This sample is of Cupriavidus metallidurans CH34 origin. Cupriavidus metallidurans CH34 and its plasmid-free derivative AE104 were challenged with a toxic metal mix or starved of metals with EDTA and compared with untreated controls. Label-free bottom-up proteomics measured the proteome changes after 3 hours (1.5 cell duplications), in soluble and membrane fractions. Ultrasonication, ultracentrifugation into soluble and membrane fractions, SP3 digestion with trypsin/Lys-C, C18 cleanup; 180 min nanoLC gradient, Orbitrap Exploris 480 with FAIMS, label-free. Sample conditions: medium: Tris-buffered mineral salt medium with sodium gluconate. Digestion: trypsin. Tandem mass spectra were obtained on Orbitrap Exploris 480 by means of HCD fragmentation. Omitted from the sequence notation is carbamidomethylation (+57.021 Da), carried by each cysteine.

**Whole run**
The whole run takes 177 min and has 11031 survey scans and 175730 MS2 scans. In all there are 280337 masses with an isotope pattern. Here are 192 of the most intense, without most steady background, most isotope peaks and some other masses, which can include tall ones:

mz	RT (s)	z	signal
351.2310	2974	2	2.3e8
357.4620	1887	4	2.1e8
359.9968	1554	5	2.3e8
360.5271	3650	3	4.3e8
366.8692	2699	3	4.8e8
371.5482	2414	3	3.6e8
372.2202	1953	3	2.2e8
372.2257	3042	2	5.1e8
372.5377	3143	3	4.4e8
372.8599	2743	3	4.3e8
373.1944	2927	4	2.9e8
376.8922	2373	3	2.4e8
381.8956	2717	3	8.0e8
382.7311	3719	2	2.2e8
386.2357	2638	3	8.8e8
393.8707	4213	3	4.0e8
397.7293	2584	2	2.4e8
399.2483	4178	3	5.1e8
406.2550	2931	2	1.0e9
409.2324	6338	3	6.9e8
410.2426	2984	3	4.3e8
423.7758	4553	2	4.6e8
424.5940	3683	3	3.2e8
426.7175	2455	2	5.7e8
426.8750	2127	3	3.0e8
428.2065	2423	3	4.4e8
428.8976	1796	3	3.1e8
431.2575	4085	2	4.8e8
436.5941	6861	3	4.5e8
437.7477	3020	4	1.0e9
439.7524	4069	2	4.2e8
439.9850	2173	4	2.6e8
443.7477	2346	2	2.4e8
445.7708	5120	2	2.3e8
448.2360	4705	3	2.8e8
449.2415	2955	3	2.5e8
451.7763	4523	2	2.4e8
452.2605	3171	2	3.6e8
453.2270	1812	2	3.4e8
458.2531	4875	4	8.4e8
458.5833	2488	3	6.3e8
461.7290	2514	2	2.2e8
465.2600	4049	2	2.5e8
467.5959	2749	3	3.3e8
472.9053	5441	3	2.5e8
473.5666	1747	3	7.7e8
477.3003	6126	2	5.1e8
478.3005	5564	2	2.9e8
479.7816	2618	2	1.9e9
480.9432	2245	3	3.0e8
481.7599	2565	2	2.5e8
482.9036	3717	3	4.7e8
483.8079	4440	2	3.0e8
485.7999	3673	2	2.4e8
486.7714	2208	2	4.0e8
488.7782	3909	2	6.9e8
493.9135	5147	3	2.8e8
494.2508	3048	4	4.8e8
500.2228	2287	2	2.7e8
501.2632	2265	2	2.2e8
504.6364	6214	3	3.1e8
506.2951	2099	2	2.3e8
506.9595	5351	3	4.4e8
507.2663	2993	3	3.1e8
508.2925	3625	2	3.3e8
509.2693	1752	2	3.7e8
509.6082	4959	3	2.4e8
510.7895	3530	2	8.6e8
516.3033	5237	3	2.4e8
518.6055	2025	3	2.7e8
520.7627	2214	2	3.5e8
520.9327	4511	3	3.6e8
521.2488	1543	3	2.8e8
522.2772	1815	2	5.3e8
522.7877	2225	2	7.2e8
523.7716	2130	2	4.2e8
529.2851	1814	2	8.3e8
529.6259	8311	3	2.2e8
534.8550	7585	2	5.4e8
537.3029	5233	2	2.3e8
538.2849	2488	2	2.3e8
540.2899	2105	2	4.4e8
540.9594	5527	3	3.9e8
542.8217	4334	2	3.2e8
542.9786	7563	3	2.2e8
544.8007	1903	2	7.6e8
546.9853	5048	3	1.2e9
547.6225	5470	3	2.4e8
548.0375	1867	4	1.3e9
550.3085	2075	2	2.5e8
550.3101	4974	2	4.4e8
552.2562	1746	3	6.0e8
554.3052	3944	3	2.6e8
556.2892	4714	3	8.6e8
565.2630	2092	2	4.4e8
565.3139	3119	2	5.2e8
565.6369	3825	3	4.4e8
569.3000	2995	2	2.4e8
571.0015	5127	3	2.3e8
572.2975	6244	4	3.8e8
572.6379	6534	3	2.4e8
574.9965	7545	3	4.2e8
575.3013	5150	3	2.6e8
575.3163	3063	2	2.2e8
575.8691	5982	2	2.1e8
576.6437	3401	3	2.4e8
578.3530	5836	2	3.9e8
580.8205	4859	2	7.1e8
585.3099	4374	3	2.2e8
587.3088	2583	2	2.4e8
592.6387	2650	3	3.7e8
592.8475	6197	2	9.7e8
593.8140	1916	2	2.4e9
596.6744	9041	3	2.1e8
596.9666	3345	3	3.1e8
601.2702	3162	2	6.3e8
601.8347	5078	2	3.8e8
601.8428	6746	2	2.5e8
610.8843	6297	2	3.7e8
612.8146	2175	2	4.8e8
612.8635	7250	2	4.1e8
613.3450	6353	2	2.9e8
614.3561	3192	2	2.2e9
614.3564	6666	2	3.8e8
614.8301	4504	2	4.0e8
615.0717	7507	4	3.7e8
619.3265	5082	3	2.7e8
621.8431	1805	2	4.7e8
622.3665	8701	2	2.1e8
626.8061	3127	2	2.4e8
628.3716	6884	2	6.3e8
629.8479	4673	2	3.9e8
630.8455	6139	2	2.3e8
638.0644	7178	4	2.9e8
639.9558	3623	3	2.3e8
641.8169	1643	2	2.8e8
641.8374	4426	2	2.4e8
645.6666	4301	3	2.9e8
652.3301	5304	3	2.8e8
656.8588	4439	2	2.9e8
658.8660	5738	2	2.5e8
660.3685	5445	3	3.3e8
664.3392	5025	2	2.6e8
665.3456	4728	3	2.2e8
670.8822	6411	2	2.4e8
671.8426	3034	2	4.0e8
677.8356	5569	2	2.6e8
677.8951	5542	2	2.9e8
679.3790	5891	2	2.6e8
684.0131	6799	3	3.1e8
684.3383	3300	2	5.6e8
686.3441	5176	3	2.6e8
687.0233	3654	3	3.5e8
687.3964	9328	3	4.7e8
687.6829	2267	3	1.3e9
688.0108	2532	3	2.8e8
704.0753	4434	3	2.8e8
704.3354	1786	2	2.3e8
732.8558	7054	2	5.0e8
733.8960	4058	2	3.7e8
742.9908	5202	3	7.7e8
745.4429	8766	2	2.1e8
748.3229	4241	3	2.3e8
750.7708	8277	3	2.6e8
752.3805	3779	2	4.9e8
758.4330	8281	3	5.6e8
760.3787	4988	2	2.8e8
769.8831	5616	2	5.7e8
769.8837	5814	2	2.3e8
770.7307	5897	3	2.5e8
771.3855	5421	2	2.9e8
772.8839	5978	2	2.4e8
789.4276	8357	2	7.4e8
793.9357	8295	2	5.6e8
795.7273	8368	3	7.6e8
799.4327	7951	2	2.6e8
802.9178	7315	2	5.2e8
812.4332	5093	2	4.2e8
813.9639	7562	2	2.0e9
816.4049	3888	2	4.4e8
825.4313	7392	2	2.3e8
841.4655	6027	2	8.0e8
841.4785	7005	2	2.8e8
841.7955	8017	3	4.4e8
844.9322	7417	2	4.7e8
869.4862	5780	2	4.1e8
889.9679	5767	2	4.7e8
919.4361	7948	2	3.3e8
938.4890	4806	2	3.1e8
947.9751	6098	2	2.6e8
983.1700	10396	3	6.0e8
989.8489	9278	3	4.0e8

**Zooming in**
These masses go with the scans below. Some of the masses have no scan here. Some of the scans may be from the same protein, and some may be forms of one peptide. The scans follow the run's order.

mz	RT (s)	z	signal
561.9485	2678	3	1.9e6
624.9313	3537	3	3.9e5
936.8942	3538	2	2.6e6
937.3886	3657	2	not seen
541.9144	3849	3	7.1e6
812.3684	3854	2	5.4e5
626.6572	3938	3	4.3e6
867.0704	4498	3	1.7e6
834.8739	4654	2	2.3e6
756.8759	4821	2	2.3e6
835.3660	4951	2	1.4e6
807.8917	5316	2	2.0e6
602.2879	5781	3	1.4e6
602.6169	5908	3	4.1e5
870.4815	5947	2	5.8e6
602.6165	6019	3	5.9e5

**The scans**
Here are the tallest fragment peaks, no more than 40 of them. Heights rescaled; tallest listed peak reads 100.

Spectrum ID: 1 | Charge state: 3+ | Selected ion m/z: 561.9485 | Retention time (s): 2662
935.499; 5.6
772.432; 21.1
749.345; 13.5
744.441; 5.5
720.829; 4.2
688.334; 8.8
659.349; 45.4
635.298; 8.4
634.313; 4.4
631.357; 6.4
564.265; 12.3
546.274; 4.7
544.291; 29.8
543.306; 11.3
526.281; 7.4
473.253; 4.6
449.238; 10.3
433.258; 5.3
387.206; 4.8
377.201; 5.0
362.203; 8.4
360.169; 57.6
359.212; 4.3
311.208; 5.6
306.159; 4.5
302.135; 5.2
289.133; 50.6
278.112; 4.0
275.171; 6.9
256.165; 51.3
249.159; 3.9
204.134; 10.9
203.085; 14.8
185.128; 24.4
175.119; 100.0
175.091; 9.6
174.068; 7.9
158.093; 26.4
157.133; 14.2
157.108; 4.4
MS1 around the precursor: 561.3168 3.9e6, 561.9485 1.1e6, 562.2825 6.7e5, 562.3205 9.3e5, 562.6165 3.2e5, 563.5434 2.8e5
First choice: IYRPEIYNAN[+0.9840]SSAGK 0.98
From: DUF1852 domain-containing protein (Rmet_5074, Q1LD41)
Fragment annotation: 204.13 (y2) | 249.16 (a2) | 275.17 (y3) | 362.20 (y4) | 433.26 (b3) | 449.24 (y5) | 564.27 (y6) | 631.36 (a5) | 635.30 (y7) | 659.35 (b5) | 688.33 (internal PEIYNA) | 744.44 (a6) | 749.35 (y8) | 772.43 (b6) | 935.50 (b7)

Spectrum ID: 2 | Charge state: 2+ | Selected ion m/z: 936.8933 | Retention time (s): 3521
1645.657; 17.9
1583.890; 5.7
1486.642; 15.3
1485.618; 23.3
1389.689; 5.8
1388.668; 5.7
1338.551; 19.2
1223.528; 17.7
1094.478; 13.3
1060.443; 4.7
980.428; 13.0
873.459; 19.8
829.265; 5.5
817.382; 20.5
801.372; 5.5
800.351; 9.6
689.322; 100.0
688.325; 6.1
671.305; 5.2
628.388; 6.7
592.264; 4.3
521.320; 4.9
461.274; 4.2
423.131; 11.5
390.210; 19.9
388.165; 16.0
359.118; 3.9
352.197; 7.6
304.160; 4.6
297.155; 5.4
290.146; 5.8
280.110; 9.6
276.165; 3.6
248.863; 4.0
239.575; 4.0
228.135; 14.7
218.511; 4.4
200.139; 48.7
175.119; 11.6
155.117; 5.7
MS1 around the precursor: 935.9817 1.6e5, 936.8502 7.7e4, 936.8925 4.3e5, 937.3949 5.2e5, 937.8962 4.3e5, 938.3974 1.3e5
First choice: NICFDENYQPSDNTR 0.99
From: DUF1852 domain-containing protein (Rmet_5074, Q1LD41)
Fragment annotation: 175.12 (y1) | 200.14 (a2) | 228.14 (b2) | 276.17 (y2) | 359.12 (internal DEN) | 388.17 (b3) | 390.21 (y3) | 423.13 (internal CFD) | 592.26 (y5) | 671.31 (y6-H2O) | 689.32 (y6) | 800.35 (y7-NH3) | 817.38 (y7) | 980.43 (y8) | 1094.48 (y9) | 1223.53 (y10) | 1338.55 (y11) | 1485.62 (y12) | 1645.66 (y13)

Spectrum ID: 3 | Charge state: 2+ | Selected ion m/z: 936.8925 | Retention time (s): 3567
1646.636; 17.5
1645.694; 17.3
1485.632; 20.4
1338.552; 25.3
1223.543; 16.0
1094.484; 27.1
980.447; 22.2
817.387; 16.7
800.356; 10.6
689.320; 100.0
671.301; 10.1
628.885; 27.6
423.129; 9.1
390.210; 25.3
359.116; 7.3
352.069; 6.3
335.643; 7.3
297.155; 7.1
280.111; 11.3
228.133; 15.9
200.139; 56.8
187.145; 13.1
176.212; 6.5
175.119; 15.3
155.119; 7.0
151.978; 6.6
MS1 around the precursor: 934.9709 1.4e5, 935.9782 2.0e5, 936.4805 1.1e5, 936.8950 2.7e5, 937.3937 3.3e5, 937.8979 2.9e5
The same precursor as scan 2. The peaks in common include scan 2's y3, y6, y7, y8, y9, y10, y11 and y12.
First choice: NICFDENYQPSDNTR 0.99
From: DUF1852 domain-containing protein (Rmet_5074, Q1LD41)
Fragment annotation: 175.12 (y1) | 200.14 (a2) | 228.13 (b2) | 390.21 (y3) | 671.30 (y6-H2O) | 689.32 (y6) | 800.36 (y7-NH3) | 817.39 (y7) | 980.45 (y8) | 1094.48 (y9) | 1223.54 (y10) | 1338.55 (y11) | 1485.63 (y12)

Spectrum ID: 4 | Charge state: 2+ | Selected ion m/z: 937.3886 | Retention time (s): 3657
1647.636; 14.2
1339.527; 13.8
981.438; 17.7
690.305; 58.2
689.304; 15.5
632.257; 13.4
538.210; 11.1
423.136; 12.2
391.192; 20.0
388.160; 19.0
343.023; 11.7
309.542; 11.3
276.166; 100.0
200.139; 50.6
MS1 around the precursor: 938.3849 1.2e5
Against scan 2, the neutral mass is about 0.99 Da heavier. The peaks in common include scan 2's b3 and y2. Shifted by that mass: that scan's y3 to 391.19, y6 to 690.31, y8 to 981.44, y11 to 1339.53.
First choice: NICFDENYQPSDN[+0.9840]TR 0.90
From: DUF1852 domain-containing protein (Rmet_5074, Q1LD41)
Fragment annotation: 200.14 (a2) | 276.17 (y2) | 388.16 (b3) | 391.19 (y3) | 632.26 (b5-H2O) | 690.31 (y6) | 981.44 (y8) | 1339.53 (y11)

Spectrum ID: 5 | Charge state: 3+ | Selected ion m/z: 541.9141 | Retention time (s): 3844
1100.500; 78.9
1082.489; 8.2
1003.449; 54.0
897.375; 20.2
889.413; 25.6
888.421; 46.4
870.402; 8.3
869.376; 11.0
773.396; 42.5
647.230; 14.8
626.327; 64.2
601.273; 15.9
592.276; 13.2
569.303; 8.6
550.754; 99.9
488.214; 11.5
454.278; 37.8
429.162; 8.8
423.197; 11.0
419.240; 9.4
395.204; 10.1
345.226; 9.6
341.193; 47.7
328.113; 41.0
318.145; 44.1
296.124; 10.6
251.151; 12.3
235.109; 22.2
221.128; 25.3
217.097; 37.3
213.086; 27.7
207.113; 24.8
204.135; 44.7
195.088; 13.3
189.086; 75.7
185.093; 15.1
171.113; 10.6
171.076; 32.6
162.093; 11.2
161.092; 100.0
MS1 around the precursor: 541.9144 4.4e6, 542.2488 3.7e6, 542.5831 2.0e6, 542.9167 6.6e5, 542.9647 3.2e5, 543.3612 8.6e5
First choice: STFSTPDDFGDLHGK 0.99
From: DUF1852 domain-containing protein (Rmet_5074, Q1LD41)
Fragment annotation: 161.09 (a2) | 162.09 (a2 M+1) | 171.08 (b2-H2O) | 185.09 (internal PD-CO) | 189.09 (b2) | 195.09 (internal HG) | 204.14 (y2) | 207.11 (internal FS-CO) | 213.09 (internal PD) | 217.10 (internal FS-H2O) | 235.11 (internal FS) | 251.15 (internal LH) | 318.15 (b3-H2O) | 328.11 (internal PDD) | 341.19 (y3) | 423.20 (internal GDLH) | 429.16 (internal TPDD) | 454.28 (y4) | 550.75 (y10(2+)) | 569.30 (y5) | 592.28 (y11-H2O(2+)) | 601.27 (y11(2+)) | 626.33 (y6) | 647.23 (internal PDDFGD) | 773.40 (y7) | 870.40 (y8-H2O) | 888.42 (y8) | 1003.45 (y9) | 1082.49 (y10-H2O) | 1100.50 (y10)

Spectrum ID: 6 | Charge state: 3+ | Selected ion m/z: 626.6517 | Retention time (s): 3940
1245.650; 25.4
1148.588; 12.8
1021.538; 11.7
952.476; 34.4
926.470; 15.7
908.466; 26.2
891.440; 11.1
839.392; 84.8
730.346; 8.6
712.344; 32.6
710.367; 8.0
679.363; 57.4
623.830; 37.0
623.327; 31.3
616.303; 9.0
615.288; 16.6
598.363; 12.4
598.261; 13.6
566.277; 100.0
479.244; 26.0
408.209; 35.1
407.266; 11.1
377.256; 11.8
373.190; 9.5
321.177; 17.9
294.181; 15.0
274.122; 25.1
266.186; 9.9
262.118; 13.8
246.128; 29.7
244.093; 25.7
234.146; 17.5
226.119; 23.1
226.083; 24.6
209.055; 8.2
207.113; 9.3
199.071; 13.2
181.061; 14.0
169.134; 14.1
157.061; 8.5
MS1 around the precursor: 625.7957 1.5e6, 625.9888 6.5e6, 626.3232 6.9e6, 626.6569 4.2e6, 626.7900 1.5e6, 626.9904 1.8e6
First choice: ENFNKPPVICISASSSK 0.99
From: DUF1852 domain-containing protein (Rmet_5074, Q1LD41)
Fragment annotation: 226.08 (b2-H2O) | 234.15 (y2) | 244.09 (b2) | 246.13 (internal IC-CO) | 262.12 (internal NF) | 274.12 (internal IC) | 294.18 (internal PPV) | 321.18 (y3) | 373.19 (internal VIC) | 407.27 (internal PPVI) | 408.21 (y4) | 479.24 (y5) | 566.28 (y6) | 615.29 (b5-H2O) | 623.33 (y12(2+)) | 623.83 (y12(2+) M+1) | 679.36 (y7) | 712.34 (b6-H2O) | 730.35 (b6) | 839.39 (y8) | 908.47 (b8-H2O) | 926.47 (b8) | 952.48 (y9) | 1021.54 (b9-H2O) | 1148.59 (y11) | 1245.65 (y12)

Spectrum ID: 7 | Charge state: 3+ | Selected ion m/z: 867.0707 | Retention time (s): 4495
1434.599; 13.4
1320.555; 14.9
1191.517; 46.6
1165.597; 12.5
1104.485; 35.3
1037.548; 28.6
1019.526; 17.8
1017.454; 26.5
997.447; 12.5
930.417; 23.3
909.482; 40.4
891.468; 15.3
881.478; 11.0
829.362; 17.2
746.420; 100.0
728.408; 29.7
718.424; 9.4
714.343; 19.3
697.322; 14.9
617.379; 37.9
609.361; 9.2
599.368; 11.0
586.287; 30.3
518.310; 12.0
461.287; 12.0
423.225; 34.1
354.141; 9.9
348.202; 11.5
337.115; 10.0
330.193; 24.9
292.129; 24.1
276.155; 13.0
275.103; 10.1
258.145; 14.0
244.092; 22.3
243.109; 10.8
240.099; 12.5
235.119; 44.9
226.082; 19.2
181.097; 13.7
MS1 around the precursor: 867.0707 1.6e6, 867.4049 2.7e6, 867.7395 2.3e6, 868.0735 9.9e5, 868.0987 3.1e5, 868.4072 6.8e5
First choice: HPILGVEYQQNESSSTDQYFEK 0.99
From: DUF1852 domain-containing protein (Rmet_5074, Q1LD41)
Fragment annotation: 226.08 (internal NE-H2O) | 235.12 (b2) | 243.11 (internal QN) | 244.09 (internal NE) | 258.15 (y2-H2O) | 276.16 (y2) | 292.13 (internal YQ) | 330.19 (b3-H2O) | 348.20 (b3) | 423.23 (y3) | 461.29 (b4) | 518.31 (b5) | 586.29 (y4) | 599.37 (b6-H2O) | 609.36 (internal PILGVE) | 617.38 (b6) | 697.32 (y5-NH3) | 714.34 (y5) | 718.42 (a7) | 728.41 (b7-H2O) | 746.42 (b7) | 829.36 (y6) | 891.47 (b8-H2O) | 909.48 (b8) | 930.42 (y7) | 1017.45 (y8) | 1019.53 (b9-H2O) | 1037.55 (b9) | 1104.49 (y9) | 1165.60 (b10) | 1191.52 (y10) | 1320.56 (y11) | 1434.60 (y12)

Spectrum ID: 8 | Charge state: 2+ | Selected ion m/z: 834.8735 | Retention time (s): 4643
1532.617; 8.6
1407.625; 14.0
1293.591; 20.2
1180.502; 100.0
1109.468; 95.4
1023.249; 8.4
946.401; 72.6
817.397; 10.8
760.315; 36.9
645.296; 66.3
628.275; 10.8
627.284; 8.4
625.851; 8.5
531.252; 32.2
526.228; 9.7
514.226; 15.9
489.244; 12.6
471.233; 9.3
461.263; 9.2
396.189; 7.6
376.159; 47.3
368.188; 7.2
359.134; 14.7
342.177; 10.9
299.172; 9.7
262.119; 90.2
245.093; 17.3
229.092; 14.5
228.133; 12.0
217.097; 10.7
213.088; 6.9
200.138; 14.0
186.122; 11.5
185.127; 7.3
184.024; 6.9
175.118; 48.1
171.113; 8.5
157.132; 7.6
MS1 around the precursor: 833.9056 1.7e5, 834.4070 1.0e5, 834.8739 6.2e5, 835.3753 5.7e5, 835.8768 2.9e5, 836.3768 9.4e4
First choice: FNNLAYWDNPSGDR 0.99
From: DUF1852 domain-containing protein (Rmet_5074, Q1LD41)
Fragment annotation: 157.13 (internal LA-CO) | 175.12 (y1) | 185.13 (internal LA) | 200.14 (internal NL-CO) | 228.13 (internal NL) | 229.09 (internal NN) | 245.09 (b2-NH3) | 262.12 (b2) | 299.17 (internal NLA) | 342.18 (internal NNL) | 359.13 (b3-NH3) | 376.16 (b3) | 471.23 (b4-H2O) | 489.24 (b4) | 514.23 (y5-NH3) | 531.25 (y5) | 627.28 (y6-H2O) | 628.28 (y6-NH3) | 645.30 (y6) | 760.32 (y7) | 946.40 (y8) | 1109.47 (y9) | 1180.50 (y10) | 1293.59 (y11) | 1407.63 (y12)

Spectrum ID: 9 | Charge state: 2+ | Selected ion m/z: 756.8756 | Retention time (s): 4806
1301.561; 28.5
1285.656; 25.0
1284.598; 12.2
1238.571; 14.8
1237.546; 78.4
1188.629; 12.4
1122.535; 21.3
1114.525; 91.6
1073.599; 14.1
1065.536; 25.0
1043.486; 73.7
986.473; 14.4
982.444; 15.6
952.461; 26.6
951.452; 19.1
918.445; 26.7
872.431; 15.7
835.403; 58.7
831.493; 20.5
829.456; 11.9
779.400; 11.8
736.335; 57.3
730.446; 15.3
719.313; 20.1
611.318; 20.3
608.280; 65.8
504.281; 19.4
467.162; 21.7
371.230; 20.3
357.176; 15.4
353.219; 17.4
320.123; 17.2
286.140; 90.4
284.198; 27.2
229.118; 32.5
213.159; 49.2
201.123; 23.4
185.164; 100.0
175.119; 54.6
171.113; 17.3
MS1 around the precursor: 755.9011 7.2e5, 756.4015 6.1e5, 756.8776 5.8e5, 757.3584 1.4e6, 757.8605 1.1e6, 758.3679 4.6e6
First choice: IDGIAGNNFSSYVR 0.99
From: DUF1852 domain-containing protein (Rmet_5074, Q1LD41)
Fragment annotation: 175.12 (y1) | 201.12 (a2) | 229.12 (b2) | 286.14 (b3) | 357.18 (internal DGIA) | 611.32 (y5) | 872.43 (y7) | 986.47 (y8) | 1043.49 (y9) | 1114.53 (y10)
Likely also present: VEPDNQTLIDTLR/2 at m/z 757.40, with 504.28 (y4) | 730.45 (y6) | 831.49 (y7) | 1073.60 (y9) | 1188.63 (y10)

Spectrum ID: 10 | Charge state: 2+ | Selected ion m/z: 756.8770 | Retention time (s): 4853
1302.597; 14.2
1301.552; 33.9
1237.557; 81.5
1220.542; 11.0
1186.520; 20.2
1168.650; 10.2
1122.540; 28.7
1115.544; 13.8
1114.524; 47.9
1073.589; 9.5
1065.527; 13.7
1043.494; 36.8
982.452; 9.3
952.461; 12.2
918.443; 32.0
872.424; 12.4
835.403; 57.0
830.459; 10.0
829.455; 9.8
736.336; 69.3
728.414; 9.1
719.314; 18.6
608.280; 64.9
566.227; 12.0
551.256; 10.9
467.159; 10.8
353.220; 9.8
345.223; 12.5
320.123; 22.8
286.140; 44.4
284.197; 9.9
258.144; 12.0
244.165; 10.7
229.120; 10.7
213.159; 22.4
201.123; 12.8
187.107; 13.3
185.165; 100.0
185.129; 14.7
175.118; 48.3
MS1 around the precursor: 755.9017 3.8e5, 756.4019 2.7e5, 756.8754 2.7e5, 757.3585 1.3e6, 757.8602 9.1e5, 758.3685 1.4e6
Same precursor as scan 9. Shared peaks include scan 9's b2, b3, y1, y7, y9 and y10.
First choice: IDGIAGNNFSSYVR 0.90
From: DUF1852 domain-containing protein (Rmet_5074, Q1LD41)
Fragment annotation: 175.12 (y1) | 201.12 (a2) | 229.12 (b2) | 258.14 (a3) | 286.14 (b3) | 872.42 (y7) | 1043.49 (y9) | 1114.52 (y10)

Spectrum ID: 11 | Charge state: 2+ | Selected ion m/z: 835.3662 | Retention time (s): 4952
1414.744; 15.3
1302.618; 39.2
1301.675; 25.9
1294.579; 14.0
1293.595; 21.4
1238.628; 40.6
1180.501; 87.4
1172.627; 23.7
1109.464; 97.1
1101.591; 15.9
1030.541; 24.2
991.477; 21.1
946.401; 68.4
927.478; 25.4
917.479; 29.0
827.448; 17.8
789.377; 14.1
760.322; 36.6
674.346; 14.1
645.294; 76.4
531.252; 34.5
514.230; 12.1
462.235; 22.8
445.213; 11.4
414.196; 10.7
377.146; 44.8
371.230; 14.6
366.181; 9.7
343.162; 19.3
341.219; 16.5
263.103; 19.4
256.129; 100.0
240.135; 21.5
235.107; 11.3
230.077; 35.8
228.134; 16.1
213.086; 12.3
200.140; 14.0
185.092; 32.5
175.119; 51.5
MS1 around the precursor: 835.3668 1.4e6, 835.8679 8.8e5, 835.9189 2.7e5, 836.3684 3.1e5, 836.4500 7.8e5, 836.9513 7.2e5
Against scan 8, the neutral mass is about 0.99 Da heavier. Recurring here: that scan's y1, y5, y6, y7, y8, y9, y10 and y11. Shifted by that mass: that scan's b2 to 263.10, b3 to 377.15.
First choice: FN[+0.9840]NLAYWDNPSGDR 0.98
From: DUF1852 domain-containing protein (Rmet_5074, Q1LD41)
Fragment annotation: 175.12 (y1) | 185.09 (internal PS) | 200.14 (internal NL-CO) | 228.13 (internal NL) | 230.08 (internal N[+0.9840]N) | 235.11 (a2) | 263.10 (b2) | 343.16 (internal N[+0.9840]NL) | 377.15 (b3) | 414.20 (internal N[+0.9840]NLA) | 462.24 (internal NLAY) | 514.23 (y5-NH3) | 531.25 (y5) | 645.29 (y6) | 760.32 (y7) | 946.40 (y8) | 1109.46 (y9) | 1180.50 (y10) | 1293.60 (y11)

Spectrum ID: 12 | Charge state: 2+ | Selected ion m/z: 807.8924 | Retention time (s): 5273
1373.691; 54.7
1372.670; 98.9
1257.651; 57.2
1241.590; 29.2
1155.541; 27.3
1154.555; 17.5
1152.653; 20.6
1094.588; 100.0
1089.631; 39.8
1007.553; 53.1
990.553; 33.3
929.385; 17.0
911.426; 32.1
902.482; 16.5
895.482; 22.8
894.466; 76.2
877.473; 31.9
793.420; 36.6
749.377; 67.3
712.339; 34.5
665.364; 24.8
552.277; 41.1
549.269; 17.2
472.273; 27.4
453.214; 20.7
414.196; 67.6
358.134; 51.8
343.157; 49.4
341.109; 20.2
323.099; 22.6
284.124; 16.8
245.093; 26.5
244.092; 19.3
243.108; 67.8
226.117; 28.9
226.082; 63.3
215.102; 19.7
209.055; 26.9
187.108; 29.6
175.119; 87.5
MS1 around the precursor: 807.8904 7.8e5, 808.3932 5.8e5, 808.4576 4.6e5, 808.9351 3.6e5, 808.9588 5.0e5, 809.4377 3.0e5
First choice: NQDYSLTQIVYDR 0.99
From: DUF1852 domain-containing protein (Rmet_5074, Q1LD41)
Fragment annotation: 175.12 (y1) | 226.08 (b2-NH3) | 243.11 (b2) | 244.09 (internal QD) | 341.11 (b3-NH3) | 358.13 (b3) | 453.21 (y3) | 552.28 (y4) | 665.36 (y5) | 793.42 (y6) | 894.47 (y7) | 1007.55 (y8) | 1094.59 (y9) | 1257.65 (y10) | 1372.67 (y11)
Likely also present: DVQAIVIKPADFTAK/2 at m/z 808.46, with 215.10 (b2) | 414.20 (b4) | 749.38 (y7) | 877.47 (y8) | 1089.63 (y10)

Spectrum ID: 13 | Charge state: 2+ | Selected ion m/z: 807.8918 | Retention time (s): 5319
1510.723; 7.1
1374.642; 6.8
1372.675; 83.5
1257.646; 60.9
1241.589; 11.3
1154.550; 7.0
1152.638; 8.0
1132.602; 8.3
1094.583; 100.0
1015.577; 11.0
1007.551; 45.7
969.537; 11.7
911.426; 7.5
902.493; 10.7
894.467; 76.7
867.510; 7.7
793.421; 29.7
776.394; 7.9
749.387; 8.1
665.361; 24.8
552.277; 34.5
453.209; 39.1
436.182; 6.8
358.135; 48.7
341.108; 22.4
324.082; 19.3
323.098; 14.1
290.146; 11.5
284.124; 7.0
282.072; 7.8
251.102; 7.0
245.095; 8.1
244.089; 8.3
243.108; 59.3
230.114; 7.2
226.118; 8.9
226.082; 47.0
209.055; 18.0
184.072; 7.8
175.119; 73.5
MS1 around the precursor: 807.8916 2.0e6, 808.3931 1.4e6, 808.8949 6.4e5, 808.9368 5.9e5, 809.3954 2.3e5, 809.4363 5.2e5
The same precursor as scan 12. Shared peaks include that scan's y4, y5, y6, y7, y8, y9, y10 and y11.
First choice: NQDYSLTQIVYDR 0.99
From: DUF1852 domain-containing protein (Rmet_5074, Q1LD41)
Fragment annotation: 175.12 (y1) | 226.08 (b2-NH3) | 230.11 (internal TQ) | 243.11 (b2) | 251.10 (internal YS) | 290.15 (y2) | 341.11 (b3-NH3) | 358.14 (b3) | 436.18 (y3-NH3) | 453.21 (y3) | 552.28 (y4) | 665.36 (y5) | 776.39 (y6-NH3) | 793.42 (y6) | 894.47 (y7) | 1007.55 (y8) | 1094.58 (y9) | 1257.65 (y10) | 1372.68 (y11)

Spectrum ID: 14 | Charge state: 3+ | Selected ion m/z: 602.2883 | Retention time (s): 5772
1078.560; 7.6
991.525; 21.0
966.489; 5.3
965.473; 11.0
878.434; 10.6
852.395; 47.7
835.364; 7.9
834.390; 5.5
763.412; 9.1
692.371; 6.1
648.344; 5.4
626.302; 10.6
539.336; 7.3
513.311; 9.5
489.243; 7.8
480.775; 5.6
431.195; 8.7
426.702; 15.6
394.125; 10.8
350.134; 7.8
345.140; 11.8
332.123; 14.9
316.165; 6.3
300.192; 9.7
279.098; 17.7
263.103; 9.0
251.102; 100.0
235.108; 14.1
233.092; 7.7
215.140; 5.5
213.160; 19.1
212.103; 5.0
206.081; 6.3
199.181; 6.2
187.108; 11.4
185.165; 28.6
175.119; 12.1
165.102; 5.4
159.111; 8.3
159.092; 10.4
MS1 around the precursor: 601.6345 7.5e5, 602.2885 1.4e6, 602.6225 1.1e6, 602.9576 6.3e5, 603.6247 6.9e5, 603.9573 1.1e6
First choice: DYDFSVLLPEHNNNK 0.99
From: DUF1852 domain-containing protein (Rmet_5074, Q1LD41)
Fragment annotation: 159.11 (internal SV-CO) | 185.17 (internal VL-CO) | 187.11 (internal SV) | 213.16 (internal VL) | 235.11 (internal FS) | 251.10 (a2) | 263.10 (internal DF) | 279.10 (b2) | 300.19 (internal SVL) | 332.12 (internal DFS-H2O) | 350.13 (internal DFS) | 394.13 (b3) | 426.70 (y7(2+)) | 489.24 (y4) | 626.30 (y5) | 834.39 (y7-H2O) | 835.36 (y7-NH3) | 852.40 (y7) | 965.47 (y8) | 1078.56 (y9)

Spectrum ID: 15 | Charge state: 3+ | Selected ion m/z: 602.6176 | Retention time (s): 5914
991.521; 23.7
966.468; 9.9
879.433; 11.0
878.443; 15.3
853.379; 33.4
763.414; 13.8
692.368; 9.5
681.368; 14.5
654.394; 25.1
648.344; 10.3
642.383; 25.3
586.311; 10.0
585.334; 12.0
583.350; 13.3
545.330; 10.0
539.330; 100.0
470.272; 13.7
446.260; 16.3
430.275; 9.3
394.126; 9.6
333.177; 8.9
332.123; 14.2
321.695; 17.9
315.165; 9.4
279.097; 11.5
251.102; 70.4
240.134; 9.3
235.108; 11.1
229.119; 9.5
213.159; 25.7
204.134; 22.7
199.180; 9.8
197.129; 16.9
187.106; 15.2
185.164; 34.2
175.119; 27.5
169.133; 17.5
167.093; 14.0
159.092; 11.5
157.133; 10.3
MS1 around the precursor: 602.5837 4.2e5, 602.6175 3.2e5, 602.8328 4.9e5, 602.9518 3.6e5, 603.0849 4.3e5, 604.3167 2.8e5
First choice: DYDFSVLLPEHN[+0.9840]NNK 0.20; DYDFSVLLPEHNNN[+0.9840]K 0.15; DYDFSVLLPEHNN[+0.9840]NK 0.10; none of these 0.55
Positional isomers that this scan does not fully resolve.
From: DUF1852 domain-containing protein (Rmet_5074, Q1LD41), if the peptide is right
Fragment annotation, taking the likeliest candidate: 251.10 (a2) | 279.10 (b2) | 394.13 (b3) | 853.38 (y7) | 966.47 (y8)

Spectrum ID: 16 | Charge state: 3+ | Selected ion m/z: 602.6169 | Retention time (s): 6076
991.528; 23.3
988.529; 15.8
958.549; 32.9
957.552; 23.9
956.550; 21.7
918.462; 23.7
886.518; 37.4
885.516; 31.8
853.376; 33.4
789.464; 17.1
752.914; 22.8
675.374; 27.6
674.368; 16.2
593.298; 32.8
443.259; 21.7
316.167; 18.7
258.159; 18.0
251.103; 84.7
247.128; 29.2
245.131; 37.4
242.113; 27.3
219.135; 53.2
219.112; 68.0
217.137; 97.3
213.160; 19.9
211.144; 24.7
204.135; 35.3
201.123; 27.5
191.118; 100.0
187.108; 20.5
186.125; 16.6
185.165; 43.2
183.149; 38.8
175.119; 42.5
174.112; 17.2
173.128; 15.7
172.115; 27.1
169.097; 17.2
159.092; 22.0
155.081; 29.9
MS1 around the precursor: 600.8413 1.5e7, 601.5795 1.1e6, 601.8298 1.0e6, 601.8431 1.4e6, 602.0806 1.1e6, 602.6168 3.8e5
First choice: no confident match

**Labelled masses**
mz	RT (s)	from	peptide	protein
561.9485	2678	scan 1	IYRPEIYNAN[+0.9840]SSAGK	DUF1852 domain-containing protein (Q1LD41)
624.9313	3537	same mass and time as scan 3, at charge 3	NICFDENYQPSDNTR	DUF1852 domain-containing protein (Q1LD41)
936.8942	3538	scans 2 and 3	NICFDENYQPSDNTR	DUF1852 domain-containing protein (Q1LD41)
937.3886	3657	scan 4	NICFDENYQPSDN[+0.9840]TR	DUF1852 domain-containing protein (Q1LD41)
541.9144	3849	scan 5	STFSTPDDFGDLHGK	DUF1852 domain-containing protein (Q1LD41)
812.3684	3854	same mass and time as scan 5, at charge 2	STFSTPDDFGDLHGK	DUF1852 domain-containing protein (Q1LD41)
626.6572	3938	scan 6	ENFNKPPVICISASSSK	DUF1852 domain-containing protein (Q1LD41)
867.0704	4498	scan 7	HPILGVEYQQNESSSTDQYFEK	DUF1852 domain-containing protein (Q1LD41)
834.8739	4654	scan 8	FNNLAYWDNPSGDR	DUF1852 domain-containing protein (Q1LD41)
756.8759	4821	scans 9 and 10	IDGIAGNNFSSYVR	DUF1852 domain-containing protein (Q1LD41)
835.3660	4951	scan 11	FN[+0.9840]NLAYWDNPSGDR	DUF1852 domain-containing protein (Q1LD41)
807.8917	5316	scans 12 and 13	NQDYSLTQIVYDR	DUF1852 domain-containing protein (Q1LD41)
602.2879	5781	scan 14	DYDFSVLLPEHNNNK	DUF1852 domain-containing protein (Q1LD41)
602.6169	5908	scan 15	DYDFSVLLPEHN[+0.9840]NNK (only a guess)	DUF1852 domain-containing protein (Q1LD41), if the peptide is right
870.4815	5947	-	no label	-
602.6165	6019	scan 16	no label	-

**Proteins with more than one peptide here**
- Scans 1, 2, 3, 4, 5, 6, 7, 8, 9, 10, 11, 12, 13 and 14: 9 peptides of DUF1852 domain-containing protein (Rmet_5074, Q1LD41). These scans cover residues 13-27, 56-69, 111-154, 167-183, 192-213, 260-274 and 282-294 of its 329 residues. Scan 15 may belong here too.